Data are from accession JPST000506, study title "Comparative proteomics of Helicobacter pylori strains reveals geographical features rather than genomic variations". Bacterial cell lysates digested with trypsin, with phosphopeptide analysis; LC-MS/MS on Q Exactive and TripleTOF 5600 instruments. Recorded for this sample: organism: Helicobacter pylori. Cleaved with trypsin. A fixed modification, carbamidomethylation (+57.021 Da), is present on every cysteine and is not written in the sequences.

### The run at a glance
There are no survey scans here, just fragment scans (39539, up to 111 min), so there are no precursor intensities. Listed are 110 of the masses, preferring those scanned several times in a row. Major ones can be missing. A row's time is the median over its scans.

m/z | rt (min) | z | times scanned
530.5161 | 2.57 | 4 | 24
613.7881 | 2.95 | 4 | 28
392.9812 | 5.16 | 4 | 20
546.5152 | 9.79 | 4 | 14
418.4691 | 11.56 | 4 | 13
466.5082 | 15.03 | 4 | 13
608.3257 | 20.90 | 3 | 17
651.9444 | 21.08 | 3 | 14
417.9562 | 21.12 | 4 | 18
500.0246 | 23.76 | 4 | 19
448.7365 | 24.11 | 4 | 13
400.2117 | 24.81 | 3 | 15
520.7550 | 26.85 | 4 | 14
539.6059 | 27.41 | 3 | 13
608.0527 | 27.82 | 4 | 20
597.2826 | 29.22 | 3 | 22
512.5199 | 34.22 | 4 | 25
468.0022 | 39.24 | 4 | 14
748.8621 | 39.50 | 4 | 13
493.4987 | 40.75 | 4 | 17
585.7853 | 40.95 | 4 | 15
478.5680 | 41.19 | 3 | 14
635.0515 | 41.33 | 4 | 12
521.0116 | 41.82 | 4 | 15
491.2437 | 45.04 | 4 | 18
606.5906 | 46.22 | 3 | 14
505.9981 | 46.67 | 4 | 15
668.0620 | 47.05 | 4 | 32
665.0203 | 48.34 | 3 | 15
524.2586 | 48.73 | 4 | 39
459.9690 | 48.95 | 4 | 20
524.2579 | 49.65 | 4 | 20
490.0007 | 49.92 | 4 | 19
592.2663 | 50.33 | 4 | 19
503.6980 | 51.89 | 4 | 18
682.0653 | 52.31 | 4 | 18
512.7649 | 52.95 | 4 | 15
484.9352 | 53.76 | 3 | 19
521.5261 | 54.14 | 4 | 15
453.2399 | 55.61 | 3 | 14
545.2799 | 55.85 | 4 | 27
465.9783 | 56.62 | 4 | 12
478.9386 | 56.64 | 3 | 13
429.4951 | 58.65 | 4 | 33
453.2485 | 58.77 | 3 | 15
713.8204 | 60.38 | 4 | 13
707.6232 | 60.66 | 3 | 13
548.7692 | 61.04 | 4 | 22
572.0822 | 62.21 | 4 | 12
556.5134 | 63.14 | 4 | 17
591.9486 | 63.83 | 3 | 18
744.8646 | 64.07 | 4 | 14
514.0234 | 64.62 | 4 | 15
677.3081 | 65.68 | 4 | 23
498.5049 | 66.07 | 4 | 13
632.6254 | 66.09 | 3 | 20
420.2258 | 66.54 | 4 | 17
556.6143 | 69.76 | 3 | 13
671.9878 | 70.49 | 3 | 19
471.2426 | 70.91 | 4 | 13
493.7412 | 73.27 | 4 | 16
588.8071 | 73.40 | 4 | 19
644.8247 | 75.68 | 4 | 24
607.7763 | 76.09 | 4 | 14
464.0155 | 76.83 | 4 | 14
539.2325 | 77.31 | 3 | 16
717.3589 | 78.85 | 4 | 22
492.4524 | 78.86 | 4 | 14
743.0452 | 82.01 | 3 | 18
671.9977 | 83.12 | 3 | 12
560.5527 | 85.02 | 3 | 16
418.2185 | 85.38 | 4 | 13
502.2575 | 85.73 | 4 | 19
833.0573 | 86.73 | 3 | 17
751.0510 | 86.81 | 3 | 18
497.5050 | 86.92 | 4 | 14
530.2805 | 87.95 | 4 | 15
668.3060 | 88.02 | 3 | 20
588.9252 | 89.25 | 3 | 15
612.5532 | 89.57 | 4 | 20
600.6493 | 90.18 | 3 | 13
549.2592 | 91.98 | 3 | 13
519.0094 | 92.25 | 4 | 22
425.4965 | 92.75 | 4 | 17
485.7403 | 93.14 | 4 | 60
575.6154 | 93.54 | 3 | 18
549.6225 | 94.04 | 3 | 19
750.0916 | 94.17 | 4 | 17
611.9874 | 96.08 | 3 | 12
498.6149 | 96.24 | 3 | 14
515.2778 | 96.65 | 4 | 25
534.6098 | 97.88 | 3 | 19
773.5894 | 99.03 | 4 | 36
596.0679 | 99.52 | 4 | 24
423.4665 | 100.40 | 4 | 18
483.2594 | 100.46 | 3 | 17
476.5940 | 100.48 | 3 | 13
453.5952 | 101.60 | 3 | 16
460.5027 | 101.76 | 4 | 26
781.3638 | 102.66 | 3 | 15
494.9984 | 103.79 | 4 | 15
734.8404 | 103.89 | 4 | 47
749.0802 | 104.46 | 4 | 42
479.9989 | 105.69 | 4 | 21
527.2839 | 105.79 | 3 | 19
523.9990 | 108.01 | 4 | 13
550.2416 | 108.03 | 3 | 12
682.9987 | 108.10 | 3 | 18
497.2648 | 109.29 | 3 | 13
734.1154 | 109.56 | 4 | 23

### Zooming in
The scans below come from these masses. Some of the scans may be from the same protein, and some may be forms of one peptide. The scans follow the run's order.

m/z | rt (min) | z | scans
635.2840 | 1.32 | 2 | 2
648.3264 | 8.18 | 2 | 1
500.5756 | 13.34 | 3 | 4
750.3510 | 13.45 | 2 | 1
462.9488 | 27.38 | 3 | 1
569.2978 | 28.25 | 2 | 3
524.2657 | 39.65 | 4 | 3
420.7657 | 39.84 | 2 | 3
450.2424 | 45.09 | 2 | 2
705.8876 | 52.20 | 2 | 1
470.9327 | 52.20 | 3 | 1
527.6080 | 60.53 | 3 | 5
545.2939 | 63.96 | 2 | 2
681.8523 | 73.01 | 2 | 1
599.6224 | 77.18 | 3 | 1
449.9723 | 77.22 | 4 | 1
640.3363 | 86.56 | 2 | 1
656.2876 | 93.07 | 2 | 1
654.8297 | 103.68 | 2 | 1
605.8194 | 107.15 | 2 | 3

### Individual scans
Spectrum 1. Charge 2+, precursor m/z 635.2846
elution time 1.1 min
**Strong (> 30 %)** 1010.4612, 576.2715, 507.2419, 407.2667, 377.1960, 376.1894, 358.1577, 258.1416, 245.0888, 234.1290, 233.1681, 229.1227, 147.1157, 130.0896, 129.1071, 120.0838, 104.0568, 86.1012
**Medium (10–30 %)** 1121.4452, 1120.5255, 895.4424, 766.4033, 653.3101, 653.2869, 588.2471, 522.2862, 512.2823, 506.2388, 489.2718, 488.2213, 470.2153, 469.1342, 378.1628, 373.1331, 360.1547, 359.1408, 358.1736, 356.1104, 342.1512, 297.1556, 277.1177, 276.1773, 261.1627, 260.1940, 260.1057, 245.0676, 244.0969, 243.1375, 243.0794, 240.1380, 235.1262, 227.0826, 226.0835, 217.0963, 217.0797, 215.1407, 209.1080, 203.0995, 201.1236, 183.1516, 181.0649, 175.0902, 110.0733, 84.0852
Annotated peaks: 147.1157 y1+ | 377.1960 y3+ | 506.2388 y4+ | 653.3101 y5+ | 766.4033 y6+ | 895.4424 y7+ | 1010.4612 y8+ | 260.1057 b2+ | 130.0896 y1-NH3+ | 258.1416 y2-H2O+ | 488.2213 y4-H2O+ | 1120.5255 y9-H2O+ | 243.0794 b2-NH3+ | 104.0568 a1+ | 358.1577 internal-DEL | 360.1547 internal-FET-H2O | 373.1331 internal-QDE | 378.1628 internal-FET
Proposed sequence: MQDELFETEK
Conf.: 99%
Protein: Exodeoxyribonuclease VII small subunit (RGC53_01750, A0AAW8XGK4)

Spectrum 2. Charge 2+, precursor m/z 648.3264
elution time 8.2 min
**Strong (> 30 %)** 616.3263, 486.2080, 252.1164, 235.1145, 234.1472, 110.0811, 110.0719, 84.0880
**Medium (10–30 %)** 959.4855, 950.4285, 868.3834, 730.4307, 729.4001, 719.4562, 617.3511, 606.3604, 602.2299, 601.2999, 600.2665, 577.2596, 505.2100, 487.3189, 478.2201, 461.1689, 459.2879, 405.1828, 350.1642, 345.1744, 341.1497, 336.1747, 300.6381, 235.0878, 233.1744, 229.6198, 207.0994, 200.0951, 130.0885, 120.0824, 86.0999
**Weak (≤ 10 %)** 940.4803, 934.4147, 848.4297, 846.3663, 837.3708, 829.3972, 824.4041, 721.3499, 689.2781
Annotated peaks: 459.2879 y4+ | 606.3604 y5+ | 719.4562 y6+ | 837.3708 b7+ | 950.4285 b8+ | 130.0885 y1-NH3+ | 959.4855 y8-NH3+ | 616.3263 prec-CH4SO++ | 120.0824 Imm-F
Proposed sequence: TAM[Oxidation]QELFLAQK
Conf.: 90%
Protein: Exodeoxyribonuclease VII small subunit (RGC53_01750, A0AAW8XGK4)

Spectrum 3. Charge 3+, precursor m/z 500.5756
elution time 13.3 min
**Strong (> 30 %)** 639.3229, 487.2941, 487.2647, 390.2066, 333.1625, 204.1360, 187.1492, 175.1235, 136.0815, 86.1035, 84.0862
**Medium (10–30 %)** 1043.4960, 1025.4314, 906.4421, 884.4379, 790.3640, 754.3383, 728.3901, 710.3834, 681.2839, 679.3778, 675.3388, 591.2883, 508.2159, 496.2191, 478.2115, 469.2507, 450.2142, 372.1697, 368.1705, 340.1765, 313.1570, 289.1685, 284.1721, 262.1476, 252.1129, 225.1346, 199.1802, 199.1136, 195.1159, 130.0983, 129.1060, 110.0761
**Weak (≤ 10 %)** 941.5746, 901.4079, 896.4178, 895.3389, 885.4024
Annotated peaks: 175.1235 y1+ | 289.1685 y2+ | 390.2066 y3+ | 487.2647 y4+ | 675.3388 y6+ | 790.3640 y7+ | 333.1625 b3+ | 496.2191 b4+ | 469.2507 y4-H2O+ | 478.2115 b4-H2O+ | 591.2883 b5-H2O+ | 313.1570 internal-PTN
Proposed sequence: QGFYLTDSTPTNR
Conf.: 99%
Protein: Two-component sensor histidine kinase (HK440_05950, A0AAE7DUL5)

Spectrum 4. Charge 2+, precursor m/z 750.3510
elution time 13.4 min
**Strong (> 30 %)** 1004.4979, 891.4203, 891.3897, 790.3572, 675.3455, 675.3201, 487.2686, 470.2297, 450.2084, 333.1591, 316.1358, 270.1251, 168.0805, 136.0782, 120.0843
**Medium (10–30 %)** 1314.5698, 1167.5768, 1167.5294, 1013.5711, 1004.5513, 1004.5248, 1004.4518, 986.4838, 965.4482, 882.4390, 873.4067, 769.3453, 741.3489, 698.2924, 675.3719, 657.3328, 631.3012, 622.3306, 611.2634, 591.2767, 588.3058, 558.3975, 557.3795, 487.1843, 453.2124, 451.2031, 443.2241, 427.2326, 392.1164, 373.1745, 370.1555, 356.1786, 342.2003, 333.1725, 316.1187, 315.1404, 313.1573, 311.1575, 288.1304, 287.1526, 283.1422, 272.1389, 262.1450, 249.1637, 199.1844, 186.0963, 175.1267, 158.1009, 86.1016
Same neutral mass as scan 3, at another charge and at about the same time. Recurring here: that scan's b3+, y4+, y6+ and y7+.
Annotated peaks: 487.2686 y4+ | 588.3058 y5+ | 675.3455 y6+ | 790.3572 y7+ | 891.4203 y8+ | 1004.4979 y9+ | 1167.5768 y10+ | 333.1591 b3+ | 272.1389 y2-NH3+ | 373.1745 y3-NH3+ | 470.2297 y4-NH3+ | 657.3328 y6-H2O+ | 873.4067 y8-H2O+ | 986.4838 y9-H2O+ | 168.0805 b2-H2O+ | 315.1404 b3-H2O+ | 316.1358 b3-NH3+ | 591.2767 b5-H2O+ | 741.3489 prec-H2O++ | 313.1573 internal-PTN | 136.0782 Imm-Y
Proposed sequence: QGFYLTDSTPTNR
Conf.: 99%
Protein: Two-component sensor histidine kinase (HK440_05950, A0AAE7DUL5)
Probably co-isolated: LIDEM[Oxidation]IASGYEDK, 2+, precursor 750.35. Ions: 262.1450 y2+ | 342.2003 b3+ | 611.2634 y5+ | 698.2924 y6+ | 769.3453 y7+

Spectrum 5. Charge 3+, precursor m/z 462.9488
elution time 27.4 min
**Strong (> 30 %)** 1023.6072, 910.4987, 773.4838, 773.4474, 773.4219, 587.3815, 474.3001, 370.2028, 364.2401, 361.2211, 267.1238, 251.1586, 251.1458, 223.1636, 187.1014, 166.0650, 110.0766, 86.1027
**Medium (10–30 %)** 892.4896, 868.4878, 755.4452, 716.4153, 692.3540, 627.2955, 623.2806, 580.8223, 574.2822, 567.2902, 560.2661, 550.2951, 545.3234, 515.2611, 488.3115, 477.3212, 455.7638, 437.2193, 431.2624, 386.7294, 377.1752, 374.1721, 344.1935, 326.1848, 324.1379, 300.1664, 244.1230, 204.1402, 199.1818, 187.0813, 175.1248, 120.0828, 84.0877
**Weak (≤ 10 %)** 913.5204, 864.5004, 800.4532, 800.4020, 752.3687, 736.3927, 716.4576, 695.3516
Annotated peaks: 175.1248 y1+ | 361.2211 y3+ | 474.3001 y4+ | 587.3815 y5+ | 716.4153 y6+ | 773.4474 y7+ | 910.4987 y8+ | 455.7638 y8++ | 1023.6072 y9+ | 580.8223 y10++ | 364.2401 b3+ | 477.3212 b4+ | 800.4532 b7+ | 913.5204 b8+ | 344.1935 y3-NH3+ | 755.4452 y7-H2O+ | 892.4896 y8-H2O+ | 199.1818 a2+ | 437.2193 internal-LHGE
Proposed sequence: ILHLHGELLSVR
Conf.: 99%
Protein: NAD-dependent protein deacylase (cobB, O25849)

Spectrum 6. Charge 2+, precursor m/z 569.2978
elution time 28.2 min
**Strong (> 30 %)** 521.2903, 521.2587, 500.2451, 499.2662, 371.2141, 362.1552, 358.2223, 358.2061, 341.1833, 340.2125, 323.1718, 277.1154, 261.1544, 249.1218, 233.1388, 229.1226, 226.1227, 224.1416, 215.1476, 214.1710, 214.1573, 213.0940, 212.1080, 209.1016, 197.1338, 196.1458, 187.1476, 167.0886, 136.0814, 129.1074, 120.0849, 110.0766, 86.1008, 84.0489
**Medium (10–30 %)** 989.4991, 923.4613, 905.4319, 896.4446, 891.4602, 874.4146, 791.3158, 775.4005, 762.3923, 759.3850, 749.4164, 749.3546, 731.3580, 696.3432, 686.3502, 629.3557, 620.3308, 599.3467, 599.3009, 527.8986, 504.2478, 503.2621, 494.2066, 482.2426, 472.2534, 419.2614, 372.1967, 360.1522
Annotated peaks: 261.1544 y2+ | 358.2061 y3+ | 521.2587 y4+ | 620.3308 y5+ | 749.3546 y6+ | 896.4446 y7+ | 341.1833 y3-NH3+ | 503.2621 y4-H2O+ | 504.2478 y4-NH3+ | 731.3580 y6-H2O+ | 224.1416 b2-H2O+ | 371.2141 b3-H2O+ | 372.1967 b3-NH3+ | 500.2451 b4-H2O+ | 599.3009 b5-H2O+ | 762.3923 b6-H2O+ | 214.1573 a2+
Proposed sequence: QLFEVYPNK
Conf.: 99%
Protein: NAD-dependent protein deacylase (cobB, O25849)

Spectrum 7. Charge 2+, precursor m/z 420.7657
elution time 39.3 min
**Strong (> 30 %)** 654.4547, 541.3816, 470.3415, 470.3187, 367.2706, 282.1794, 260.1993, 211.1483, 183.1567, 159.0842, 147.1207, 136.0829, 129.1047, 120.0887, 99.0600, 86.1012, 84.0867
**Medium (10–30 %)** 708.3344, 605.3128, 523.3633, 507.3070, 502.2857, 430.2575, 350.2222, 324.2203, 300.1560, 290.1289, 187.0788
Annotated peaks: 260.1993 y2+ | 470.3415 y4+ | 541.3816 y5+ | 654.4547 y6+ | 187.0788 b2+ | 300.1560 b3+ | 129.1047 y1-H2O+ | 159.0842 a2+
Proposed sequence: DALAPLLK
Conf.: 99%
Protein: a variant or close relative of Bifunctional protein GlmU (glmU, A0A7K1P3M2)

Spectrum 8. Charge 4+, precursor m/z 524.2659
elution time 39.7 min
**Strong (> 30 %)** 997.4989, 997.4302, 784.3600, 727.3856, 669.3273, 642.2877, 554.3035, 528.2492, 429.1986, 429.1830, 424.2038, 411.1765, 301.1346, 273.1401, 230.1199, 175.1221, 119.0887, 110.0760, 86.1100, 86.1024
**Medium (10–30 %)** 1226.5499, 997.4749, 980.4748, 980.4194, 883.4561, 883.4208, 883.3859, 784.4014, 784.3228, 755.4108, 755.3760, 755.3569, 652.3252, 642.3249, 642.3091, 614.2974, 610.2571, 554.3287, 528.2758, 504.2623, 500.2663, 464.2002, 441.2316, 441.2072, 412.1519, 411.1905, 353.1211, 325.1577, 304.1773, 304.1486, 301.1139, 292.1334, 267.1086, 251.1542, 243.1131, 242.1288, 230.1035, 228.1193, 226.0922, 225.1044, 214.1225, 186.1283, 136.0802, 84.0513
Annotated peaks: 175.1221 y1+ | 441.2316 y3+ | 554.3035 y4+ | 669.3273 y5+ | 784.3600 y6+ | 883.4208 y7+ | 997.4749 y8+ | 1226.5499 y10+ | 301.1346 b2+ | 429.1830 b3+ | 528.2492 b4+ | 642.3091 b5+ | 755.3760 b6+ | 424.2038 y3-NH3+ | 652.3252 y5-NH3+ | 980.4194 y8-NH3+ | 411.1765 b3-H2O+ | 412.1519 b3-NH3+ | 273.1401 a2+ | 500.2663 a4+ | 614.2974 a5+ | 727.3856 a6+ | 214.1225 internal-VN | 243.1131 internal-QN | 251.1542 internal-LH | 267.1086 internal-HE | 292.1334 internal-YQ
Proposed sequence: HYQVNIITQNVDDLHER
Conf.: 99%
Protein: NAD-dependent protein deacylase (cobB, O25849)

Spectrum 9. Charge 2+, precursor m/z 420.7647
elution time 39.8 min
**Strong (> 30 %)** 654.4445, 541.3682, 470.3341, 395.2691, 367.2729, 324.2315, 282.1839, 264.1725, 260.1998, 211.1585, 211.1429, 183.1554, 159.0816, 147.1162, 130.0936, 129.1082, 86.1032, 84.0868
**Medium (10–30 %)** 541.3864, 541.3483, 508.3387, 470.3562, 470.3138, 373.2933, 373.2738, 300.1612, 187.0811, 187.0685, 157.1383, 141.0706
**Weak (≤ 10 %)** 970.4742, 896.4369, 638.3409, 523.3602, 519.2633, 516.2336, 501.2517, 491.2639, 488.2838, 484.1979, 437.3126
Same precursor as scan 7. The peaks in common include that scan's b3+, y2+, y4+, y5+ and y6+.
Annotated peaks: 147.1162 y1+ | 260.1998 y2+ | 373.2738 y3+ | 470.3341 y4+ | 541.3682 y5+ | 654.4445 y6+ | 187.0685 b2+ | 300.1612 b3+ | 159.0816 a2+ | 282.1839 internal-LAP | 324.2315 internal-PLL | 395.2691 internal-LAPL
Proposed sequence: DALAPLLK
Conf.: 99%
Protein: a variant or close relative of Bifunctional protein GlmU (glmU, A0A7K1P3M2)

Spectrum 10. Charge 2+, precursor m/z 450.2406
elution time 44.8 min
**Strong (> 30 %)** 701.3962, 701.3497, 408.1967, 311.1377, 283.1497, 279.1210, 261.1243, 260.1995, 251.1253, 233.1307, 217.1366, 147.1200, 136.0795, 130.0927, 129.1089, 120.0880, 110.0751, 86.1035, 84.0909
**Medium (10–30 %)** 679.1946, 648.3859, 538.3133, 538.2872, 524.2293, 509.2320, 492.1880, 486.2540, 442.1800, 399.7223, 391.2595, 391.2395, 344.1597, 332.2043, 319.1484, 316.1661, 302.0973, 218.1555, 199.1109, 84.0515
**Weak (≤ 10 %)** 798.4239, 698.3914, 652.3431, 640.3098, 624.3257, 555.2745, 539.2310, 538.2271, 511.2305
Annotated peaks: 260.1995 y2+ | 391.2395 y3+ | 538.3133 y4+ | 701.3497 y5+ | 798.4239 y6+ | 399.7223 y6++ | 199.1109 b2+ | 509.2320 b4+ | 640.3098 b5+ | 344.1597 b3-H2O+ | 136.0795 Imm-Y
Proposed sequence: TPYFMLK
Conf.: 99%
Protein: Two-component sensor histidine kinase (HK440_05950, A0AAE7DUL5)

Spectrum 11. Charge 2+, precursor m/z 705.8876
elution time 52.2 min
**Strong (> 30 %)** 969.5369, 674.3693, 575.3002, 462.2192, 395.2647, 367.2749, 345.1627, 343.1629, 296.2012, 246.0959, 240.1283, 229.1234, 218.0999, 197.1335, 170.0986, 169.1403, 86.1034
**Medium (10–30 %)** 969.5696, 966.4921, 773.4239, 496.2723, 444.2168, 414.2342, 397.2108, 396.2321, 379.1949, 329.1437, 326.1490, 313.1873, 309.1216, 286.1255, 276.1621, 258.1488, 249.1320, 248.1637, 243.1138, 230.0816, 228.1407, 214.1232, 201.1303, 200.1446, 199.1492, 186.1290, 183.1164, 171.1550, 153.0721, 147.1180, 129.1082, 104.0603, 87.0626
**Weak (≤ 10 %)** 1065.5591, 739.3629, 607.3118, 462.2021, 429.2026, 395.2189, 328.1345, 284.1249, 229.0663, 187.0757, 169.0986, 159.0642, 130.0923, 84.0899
Annotated peaks: 147.1180 y1+ | 276.1621 y2+ | 462.2192 y4+ | 575.3002 y5+ | 674.3693 y6+ | 773.4239 y7+ | 969.5696 y9+ | 229.1234 b2+ | 343.1629 b3+ | 258.1488 y2-H2O+ | 444.2168 y4-H2O+ | 201.1303 a2+ | 296.2012 internal-VPV | 329.1437 internal-DNV | 395.2647 internal-VPVV | 429.2026 internal-IGEE
Proposed sequence: IDNVPVVVIGEEK
Conf.: 99%
Protein: Acetyl-coenzyme A carboxylase carboxyl transferase subunit alpha (accA, Q9ZLS3)

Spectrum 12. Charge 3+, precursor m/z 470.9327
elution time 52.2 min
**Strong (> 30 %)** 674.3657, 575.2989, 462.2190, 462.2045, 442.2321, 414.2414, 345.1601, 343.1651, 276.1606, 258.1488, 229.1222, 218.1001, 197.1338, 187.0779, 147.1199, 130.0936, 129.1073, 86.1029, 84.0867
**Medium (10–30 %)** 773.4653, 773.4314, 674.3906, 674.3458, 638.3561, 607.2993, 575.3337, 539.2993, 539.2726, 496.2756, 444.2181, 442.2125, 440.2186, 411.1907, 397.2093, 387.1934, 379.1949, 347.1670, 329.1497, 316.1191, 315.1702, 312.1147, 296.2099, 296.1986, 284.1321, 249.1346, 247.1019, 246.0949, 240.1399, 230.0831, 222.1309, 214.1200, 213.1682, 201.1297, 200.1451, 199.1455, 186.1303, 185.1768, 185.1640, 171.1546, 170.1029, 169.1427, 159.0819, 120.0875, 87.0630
Same neutral mass as scan 11, in a different charge state and at about the same time. Recurring here: that scan's b2+, b3+, y2+, y4+, y5+, y6+ and y7+.
Annotated peaks: 276.1606 y2+ | 462.2190 y4+ | 575.2989 y5+ | 674.3657 y6+ | 773.4314 y7+ | 229.1222 b2+ | 343.1651 b3+ | 442.2321 b4+ | 539.2726 b5+ | 638.3561 b6+ | 258.1488 y2-H2O+ | 387.1934 y3-H2O+ | 444.2181 y4-H2O+ | 201.1297 a2+ | 315.1702 a3+ | 414.2414 a4+ | 296.1986 internal-VPV | 316.1191 internal-GEE | 329.1497 internal-DNV
Proposed sequence: IDNVPVVVIGEEK
Conf.: 99%
Protein: Acetyl-coenzyme A carboxylase carboxyl transferase subunit alpha (accA, Q9ZLS3)

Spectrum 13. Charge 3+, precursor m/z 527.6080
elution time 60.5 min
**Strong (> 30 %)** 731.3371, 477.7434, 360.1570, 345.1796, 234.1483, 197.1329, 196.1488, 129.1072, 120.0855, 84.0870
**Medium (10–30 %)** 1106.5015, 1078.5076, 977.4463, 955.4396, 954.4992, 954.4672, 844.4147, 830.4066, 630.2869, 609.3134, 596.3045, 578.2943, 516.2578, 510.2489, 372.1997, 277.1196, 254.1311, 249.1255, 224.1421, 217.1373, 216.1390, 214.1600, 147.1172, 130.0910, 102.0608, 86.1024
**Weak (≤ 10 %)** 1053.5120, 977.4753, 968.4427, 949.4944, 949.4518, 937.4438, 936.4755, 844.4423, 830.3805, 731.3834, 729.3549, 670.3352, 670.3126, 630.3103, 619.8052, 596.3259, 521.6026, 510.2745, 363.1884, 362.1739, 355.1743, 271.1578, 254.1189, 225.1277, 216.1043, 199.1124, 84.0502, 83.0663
Annotated peaks: 147.1172 y1+ | 234.1483 y2+ | 363.1884 y3+ | 510.2489 y4+ | 609.3134 y5+ | 968.4427 y8+ | 619.8052 y10++ | 670.3352 y11++ | 130.0910 y1-NH3+ | 216.1390 y2-H2O+ | 345.1796 y3-H2O+ | 224.1421 b2-H2O+ | 225.1277 b2-NH3+ | 596.3045 b5-NH3+ | 954.4672 b8-H2O+ | 955.4396 b8-NH3+ | 477.7434 b8-H2O++ | 1053.5120 b9-H2O+ | 214.1600 a2+ | 521.6026 prec-H2O+++ | 360.1570 internal-PFD | 362.1739 internal-FDV | 372.1997 internal-TNR | 516.2578 internal-RPFD
Proposed sequence: QLTNRPFDVFESK
Conf.: 99%
Protein: Small ribosomal subunit protein bS1 (rpsA, P56008)

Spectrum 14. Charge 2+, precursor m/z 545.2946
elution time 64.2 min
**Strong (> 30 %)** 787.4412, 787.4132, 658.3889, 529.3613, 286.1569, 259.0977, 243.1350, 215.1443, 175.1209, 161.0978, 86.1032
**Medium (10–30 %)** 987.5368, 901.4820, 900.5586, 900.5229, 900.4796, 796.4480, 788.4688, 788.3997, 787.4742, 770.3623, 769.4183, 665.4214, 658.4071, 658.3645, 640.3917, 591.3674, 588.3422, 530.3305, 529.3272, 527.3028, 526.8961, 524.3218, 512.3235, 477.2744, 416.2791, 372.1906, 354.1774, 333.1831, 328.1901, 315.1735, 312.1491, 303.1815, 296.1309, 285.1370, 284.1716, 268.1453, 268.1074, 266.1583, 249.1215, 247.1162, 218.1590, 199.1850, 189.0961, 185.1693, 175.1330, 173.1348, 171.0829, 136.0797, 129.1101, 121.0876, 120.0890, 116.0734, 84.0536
Annotated peaks: 175.1209 y1+ | 303.1815 y2+ | 658.3889 y5+ | 787.4412 y6+ | 900.5229 y7+ | 286.1569 y2-NH3+ | 512.3235 y4-NH3+ | 640.3917 y5-H2O+ | 769.4183 y6-H2O+
Proposed sequence: TSIEELIQR isolated at M+1
Conf.: 99%
Protein: lipopolysaccharide heptosyltransferase II (BB406_02590, A0AAE5NYP9)

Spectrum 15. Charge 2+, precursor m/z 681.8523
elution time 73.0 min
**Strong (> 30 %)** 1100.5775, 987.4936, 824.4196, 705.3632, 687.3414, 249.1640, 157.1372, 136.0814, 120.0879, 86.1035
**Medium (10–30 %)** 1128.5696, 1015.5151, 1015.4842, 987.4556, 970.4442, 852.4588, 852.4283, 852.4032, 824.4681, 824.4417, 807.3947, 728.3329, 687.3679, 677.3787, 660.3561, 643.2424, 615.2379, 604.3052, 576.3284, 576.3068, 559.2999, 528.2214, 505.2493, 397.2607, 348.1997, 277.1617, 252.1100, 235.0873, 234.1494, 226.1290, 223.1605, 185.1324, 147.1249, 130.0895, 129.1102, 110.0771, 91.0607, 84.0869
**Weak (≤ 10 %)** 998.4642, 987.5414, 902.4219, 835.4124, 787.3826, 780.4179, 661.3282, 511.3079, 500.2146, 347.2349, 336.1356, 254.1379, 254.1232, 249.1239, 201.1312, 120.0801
Annotated peaks: 397.2607 y3+ | 511.3079 y4+ | 787.3826 y6+ | 902.4219 y7+ | 1015.5151 y8+ | 185.1324 b2+ | 348.1997 b3+ | 576.3068 b5+ | 852.4032 b7+ | 130.0895 y1-NH3+ | 998.4642 y8-NH3+ | 705.3632 b6-H2O+ | 157.1372 a2+ | 824.4196 a7+ | 120.0801 Imm-F
Proposed sequence: AIYLDFENHIK
Conf.: 99%
Protein: Acetyl-coenzyme A carboxylase carboxyl transferase subunit alpha (accA, Q9ZLS3)

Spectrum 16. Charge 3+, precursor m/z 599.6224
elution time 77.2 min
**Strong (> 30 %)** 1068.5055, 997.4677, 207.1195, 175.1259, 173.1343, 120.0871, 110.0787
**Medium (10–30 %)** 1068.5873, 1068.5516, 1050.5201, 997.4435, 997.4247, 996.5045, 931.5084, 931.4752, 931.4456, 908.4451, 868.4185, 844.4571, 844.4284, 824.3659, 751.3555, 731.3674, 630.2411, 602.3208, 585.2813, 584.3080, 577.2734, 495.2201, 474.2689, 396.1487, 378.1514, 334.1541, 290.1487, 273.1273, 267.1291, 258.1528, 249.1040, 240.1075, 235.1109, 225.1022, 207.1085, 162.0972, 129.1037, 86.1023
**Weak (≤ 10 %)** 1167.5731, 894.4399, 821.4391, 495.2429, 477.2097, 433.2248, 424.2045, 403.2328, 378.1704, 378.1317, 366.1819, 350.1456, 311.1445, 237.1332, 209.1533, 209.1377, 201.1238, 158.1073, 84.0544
Annotated peaks: 175.1259 y1+ | 290.1487 y2+ | 403.2328 y3+ | 474.2689 y4+ | 602.3208 y5+ | 731.3674 y6+ | 366.1819 y6++ | 844.4571 y7+ | 931.4752 y8+ | 1068.5516 y9+ | 1167.5731 y10+ | 584.3080 y10++ | 235.1109 b2+ | 630.2411 b5+ | 477.2097 b8++ | 273.1273 y2-NH3+ | 585.2813 y5-NH3+ | 1050.5201 y9-H2O+ | 207.1085 a2+ | 396.1487 internal-EEH | 495.2201 internal-EEHV
Proposed sequence: SFEEHVHSLEQAIDR
Conf.: 99%
Protein: Exodeoxyribonuclease VII small subunit (RGC53_01750, A0AAW8XGK4)

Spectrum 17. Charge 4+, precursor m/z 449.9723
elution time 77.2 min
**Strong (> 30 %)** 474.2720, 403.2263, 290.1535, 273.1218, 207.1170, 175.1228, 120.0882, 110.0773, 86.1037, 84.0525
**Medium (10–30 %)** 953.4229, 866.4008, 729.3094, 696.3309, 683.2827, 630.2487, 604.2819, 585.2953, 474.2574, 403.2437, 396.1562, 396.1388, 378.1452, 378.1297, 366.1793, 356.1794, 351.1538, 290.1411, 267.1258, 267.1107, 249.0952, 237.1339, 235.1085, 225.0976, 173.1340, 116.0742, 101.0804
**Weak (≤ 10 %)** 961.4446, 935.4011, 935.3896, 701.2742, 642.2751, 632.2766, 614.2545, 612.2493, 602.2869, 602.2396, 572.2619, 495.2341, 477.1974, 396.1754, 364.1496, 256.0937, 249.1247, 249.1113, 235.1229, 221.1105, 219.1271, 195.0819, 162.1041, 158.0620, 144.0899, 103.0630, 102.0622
Same neutral mass as scan 16, at another charge and at about the same time. The peaks in common include scan 16's b2+, b5+, b8++, y1+, y2+, y3+, y4+ and y6++.
Annotated peaks: 175.1228 y1+ | 290.1411 y2+ | 403.2263 y3+ | 474.2720 y4+ | 366.1793 y6++ | 235.1085 b2+ | 364.1496 b3+ | 630.2487 b5+ | 729.3094 b6+ | 866.4008 b7+ | 953.4229 b8+ | 477.1974 b8++ | 356.1794 b9+++ | 273.1218 y2-NH3+ | 585.2953 y5-NH3+ | 612.2493 b5-H2O+ | 935.4011 b8-H2O+ | 207.1170 a2+ | 225.0976 internal-HS | 237.1339 internal-HV | 249.0952 internal-EH-H2O | 267.1107 internal-EH | 378.1452 internal-EEH-H2O | 396.1562 internal-EEH
Proposed sequence: SFEEHVHSLEQAIDR
Conf.: 99%
Protein: Exodeoxyribonuclease VII small subunit (RGC53_01750, A0AAW8XGK4)

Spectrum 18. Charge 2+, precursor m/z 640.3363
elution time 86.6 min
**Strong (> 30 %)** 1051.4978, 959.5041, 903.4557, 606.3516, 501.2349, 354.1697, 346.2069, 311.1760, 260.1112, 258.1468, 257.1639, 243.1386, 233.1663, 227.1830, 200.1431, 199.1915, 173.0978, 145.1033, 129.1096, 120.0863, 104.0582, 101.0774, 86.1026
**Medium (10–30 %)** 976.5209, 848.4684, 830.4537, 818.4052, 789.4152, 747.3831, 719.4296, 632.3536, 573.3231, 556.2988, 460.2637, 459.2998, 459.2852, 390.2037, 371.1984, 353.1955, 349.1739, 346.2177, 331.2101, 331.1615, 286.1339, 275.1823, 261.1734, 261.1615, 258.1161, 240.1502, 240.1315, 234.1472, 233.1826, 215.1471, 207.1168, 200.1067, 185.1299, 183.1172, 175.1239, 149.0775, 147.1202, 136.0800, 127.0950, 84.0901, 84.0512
Annotated peaks: 275.1823 y2+ | 346.2069 y3+ | 459.2998 y4+ | 606.3516 y5+ | 719.4296 y6+ | 848.4684 y7+ | 976.5209 y8+ | 173.0978 b2+ | 258.1468 y2-NH3+ | 830.4537 y7-H2O+ | 959.5041 y8-NH3+
Proposed sequence: TAMQELFLAQK
Conf.: 99%
Protein: Exodeoxyribonuclease VII small subunit (RGC53_01750, A0AAW8XGK4)
Probably co-isolated: NLFDNTIEGVR, 2+, precursor 639.33. Ions: 331.2101 y3+ | 573.3231 y5+ | 818.4052 b7+ | 903.4557 y8+

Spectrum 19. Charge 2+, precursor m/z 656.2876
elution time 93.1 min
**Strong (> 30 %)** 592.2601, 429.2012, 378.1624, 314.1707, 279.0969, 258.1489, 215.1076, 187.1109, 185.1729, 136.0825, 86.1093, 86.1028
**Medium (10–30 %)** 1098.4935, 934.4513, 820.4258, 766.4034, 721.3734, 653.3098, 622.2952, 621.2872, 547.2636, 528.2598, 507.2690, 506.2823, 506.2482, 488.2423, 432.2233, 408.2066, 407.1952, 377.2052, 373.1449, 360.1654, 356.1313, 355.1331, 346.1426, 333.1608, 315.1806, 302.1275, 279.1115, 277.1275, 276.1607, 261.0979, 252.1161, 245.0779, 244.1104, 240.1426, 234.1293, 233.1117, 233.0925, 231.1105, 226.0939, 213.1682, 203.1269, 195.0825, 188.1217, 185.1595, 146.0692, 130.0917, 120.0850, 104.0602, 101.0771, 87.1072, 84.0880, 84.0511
Against scan 1, the neutral mass is about 42.01 Da heavier. The peaks in common include scan 1's y3+, y4+, y5+ and y6+.
Annotated peaks: 276.1607 y2+ | 377.2052 y3+ | 506.2482 y4+ | 653.3098 y5+ | 766.4034 y6+ | 302.1275 b2+ | 130.0917 y1-NH3+ | 258.1489 y2-H2O+ | 360.1654 y3-NH3+ | 488.2423 y4-H2O+ | 146.0692 a1+
Proposed sequence: [Acetyl]-MQDELFETEK
Conf.: 90%
Protein: Exodeoxyribonuclease VII small subunit (RGC53_01750, A0AAW8XGK4)

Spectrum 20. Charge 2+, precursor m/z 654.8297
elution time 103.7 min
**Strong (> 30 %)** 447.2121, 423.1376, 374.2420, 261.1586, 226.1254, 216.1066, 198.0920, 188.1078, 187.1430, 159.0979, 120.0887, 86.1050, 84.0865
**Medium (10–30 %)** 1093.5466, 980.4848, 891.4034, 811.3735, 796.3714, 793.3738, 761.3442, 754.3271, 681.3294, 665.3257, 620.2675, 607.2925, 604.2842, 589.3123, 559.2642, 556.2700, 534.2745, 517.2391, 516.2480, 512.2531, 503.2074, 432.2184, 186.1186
Annotated peaks: 261.1586 y2+ | 374.2420 y3+ | 534.2745 y4+ | 681.3294 y5+ | 796.3714 y6+ | 980.4848 y8+ | 1093.5466 y9+ | 216.1066 b2+ | 517.2391 y4-NH3+ | 589.3123 y10-NH3++ | 198.0920 b2-H2O+ | 188.1078 a2+ | 423.1376 internal-DFC
Proposed sequence: NTLALDFCLNK
Conf.: 99%
Protein: Fibronectin-binding domain-containing protein (HGK51_07470, A0ABD7CF26)

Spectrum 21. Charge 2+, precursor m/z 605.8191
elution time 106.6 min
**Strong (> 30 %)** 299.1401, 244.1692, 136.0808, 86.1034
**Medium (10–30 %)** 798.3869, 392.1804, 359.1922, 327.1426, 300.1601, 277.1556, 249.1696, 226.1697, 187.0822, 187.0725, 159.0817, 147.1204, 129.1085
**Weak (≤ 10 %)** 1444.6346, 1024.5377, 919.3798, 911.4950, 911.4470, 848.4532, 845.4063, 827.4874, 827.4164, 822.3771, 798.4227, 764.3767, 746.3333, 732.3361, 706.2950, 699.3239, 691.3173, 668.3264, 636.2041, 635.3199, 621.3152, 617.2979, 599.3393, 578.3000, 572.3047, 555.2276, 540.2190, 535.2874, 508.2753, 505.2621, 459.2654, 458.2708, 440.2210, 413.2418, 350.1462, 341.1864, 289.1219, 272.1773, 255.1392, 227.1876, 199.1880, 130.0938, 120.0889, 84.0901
Annotated peaks: 244.1692 y2+ | 359.1922 y3+ | 635.3199 y5+ | 798.3869 y6+ | 911.4950 y7+ | 1024.5377 y8+ | 187.0725 b2+ | 300.1601 b3+ | 413.2418 b4+ | 341.1864 y3-H2O+ | 159.0817 a2+ | 392.1804 internal-YID | 440.2210 internal-IYY
Proposed sequence: DALIYYIDPK
Conf.: 99%
Protein: NAD-dependent protein deacylase (cobB, O25849)

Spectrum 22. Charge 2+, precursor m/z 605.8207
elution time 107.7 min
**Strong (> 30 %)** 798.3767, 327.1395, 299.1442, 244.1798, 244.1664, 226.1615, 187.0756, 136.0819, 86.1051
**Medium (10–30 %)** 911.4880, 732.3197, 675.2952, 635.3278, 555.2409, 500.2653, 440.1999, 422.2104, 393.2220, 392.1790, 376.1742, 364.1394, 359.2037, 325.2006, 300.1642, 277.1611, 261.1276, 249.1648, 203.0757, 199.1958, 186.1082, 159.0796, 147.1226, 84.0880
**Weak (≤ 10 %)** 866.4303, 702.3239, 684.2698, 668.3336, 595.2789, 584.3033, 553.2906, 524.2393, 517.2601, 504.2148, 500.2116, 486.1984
The same precursor as scan 21. The peaks in common include that scan's b2+, b3+, y2+, y5+, y6+ and y7+.
Annotated peaks: 244.1664 y2+ | 359.2037 y3+ | 635.3278 y5+ | 798.3767 y6+ | 911.4880 y7+ | 187.0756 b2+ | 300.1642 b3+ | 159.0796 a2+ | 392.1790 internal-YID | 555.2409 internal-YYID
Proposed sequence: DALIYYIDPK
Conf.: 99%
Protein: NAD-dependent protein deacylase (cobB, O25849)

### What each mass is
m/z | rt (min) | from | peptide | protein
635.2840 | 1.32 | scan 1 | MQDELFETEK | Exodeoxyribonuclease VII small subunit (A0AAW8XGK4)
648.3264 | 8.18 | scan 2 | TAM[Oxidation]QELFLAQK | Exodeoxyribonuclease VII small subunit (A0AAW8XGK4)
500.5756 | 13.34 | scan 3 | QGFYLTDSTPTNR | Two-component sensor histidine kinase (A0AAE7DUL5)
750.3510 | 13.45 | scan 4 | QGFYLTDSTPTNR | Two-component sensor histidine kinase (A0AAE7DUL5)
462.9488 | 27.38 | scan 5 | ILHLHGELLSVR | cobB
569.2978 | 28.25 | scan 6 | QLFEVYPNK | cobB
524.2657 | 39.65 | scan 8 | HYQVNIITQNVDDLHER | cobB
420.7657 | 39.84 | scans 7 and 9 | DALAPLLK | a variant or close relative of glmU
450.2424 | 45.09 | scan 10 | TPYFMLK | Two-component sensor histidine kinase (A0AAE7DUL5)
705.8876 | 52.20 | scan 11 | IDNVPVVVIGEEK | accA
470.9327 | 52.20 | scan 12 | IDNVPVVVIGEEK | accA
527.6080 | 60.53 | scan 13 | QLTNRPFDVFESK | rpsA
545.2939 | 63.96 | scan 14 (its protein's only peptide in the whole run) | TSIEELIQR isolated at M+1 | lipopolysaccharide heptosyltransferase II (A0AAE5NYP9) (rests on one peptide)
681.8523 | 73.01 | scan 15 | AIYLDFENHIK | accA
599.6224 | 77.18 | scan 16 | SFEEHVHSLEQAIDR | Exodeoxyribonuclease VII small subunit (A0AAW8XGK4)
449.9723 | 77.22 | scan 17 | SFEEHVHSLEQAIDR | Exodeoxyribonuclease VII small subunit (A0AAW8XGK4)
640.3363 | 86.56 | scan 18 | TAMQELFLAQK | Exodeoxyribonuclease VII small subunit (A0AAW8XGK4)
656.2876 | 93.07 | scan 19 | [Acetyl]-MQDELFETEK | Exodeoxyribonuclease VII small subunit (A0AAW8XGK4)
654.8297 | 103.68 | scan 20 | NTLALDFCLNK | Fibronectin-binding domain-containing protein (A0ABD7CF26)
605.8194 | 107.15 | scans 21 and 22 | DALIYYIDPK | cobB

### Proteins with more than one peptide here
- Scans 1, 2, 16, 17, 18 and 19: 3 peptides of Exodeoxyribonuclease VII small subunit (RGC53_01750, A0AAW8XGK4). These scans cover residues 1-10, 26-40 and 57-67 of its 86 residues.
- Scans 3, 4 and 10: 2 peptides of Two-component sensor histidine kinase (HK440_05950, A0AAE7DUL5). These scans cover residues 107-113 and 115-127 of its 173 residues.
- Scans 5, 6, 8, 21 and 22: 4 peptides of NAD-dependent protein deacylase (cobB, O25849). These scans cover residues 59-67, 78-94, 100-111 and 187-196 of its 229 residues.
- Scans 11, 12 and 15: 2 peptides of Acetyl-coenzyme A carboxylase carboxyl transferase subunit alpha (accA, Q9ZLS3). These scans cover residues 2-12 and 98-110 of its 312 residues.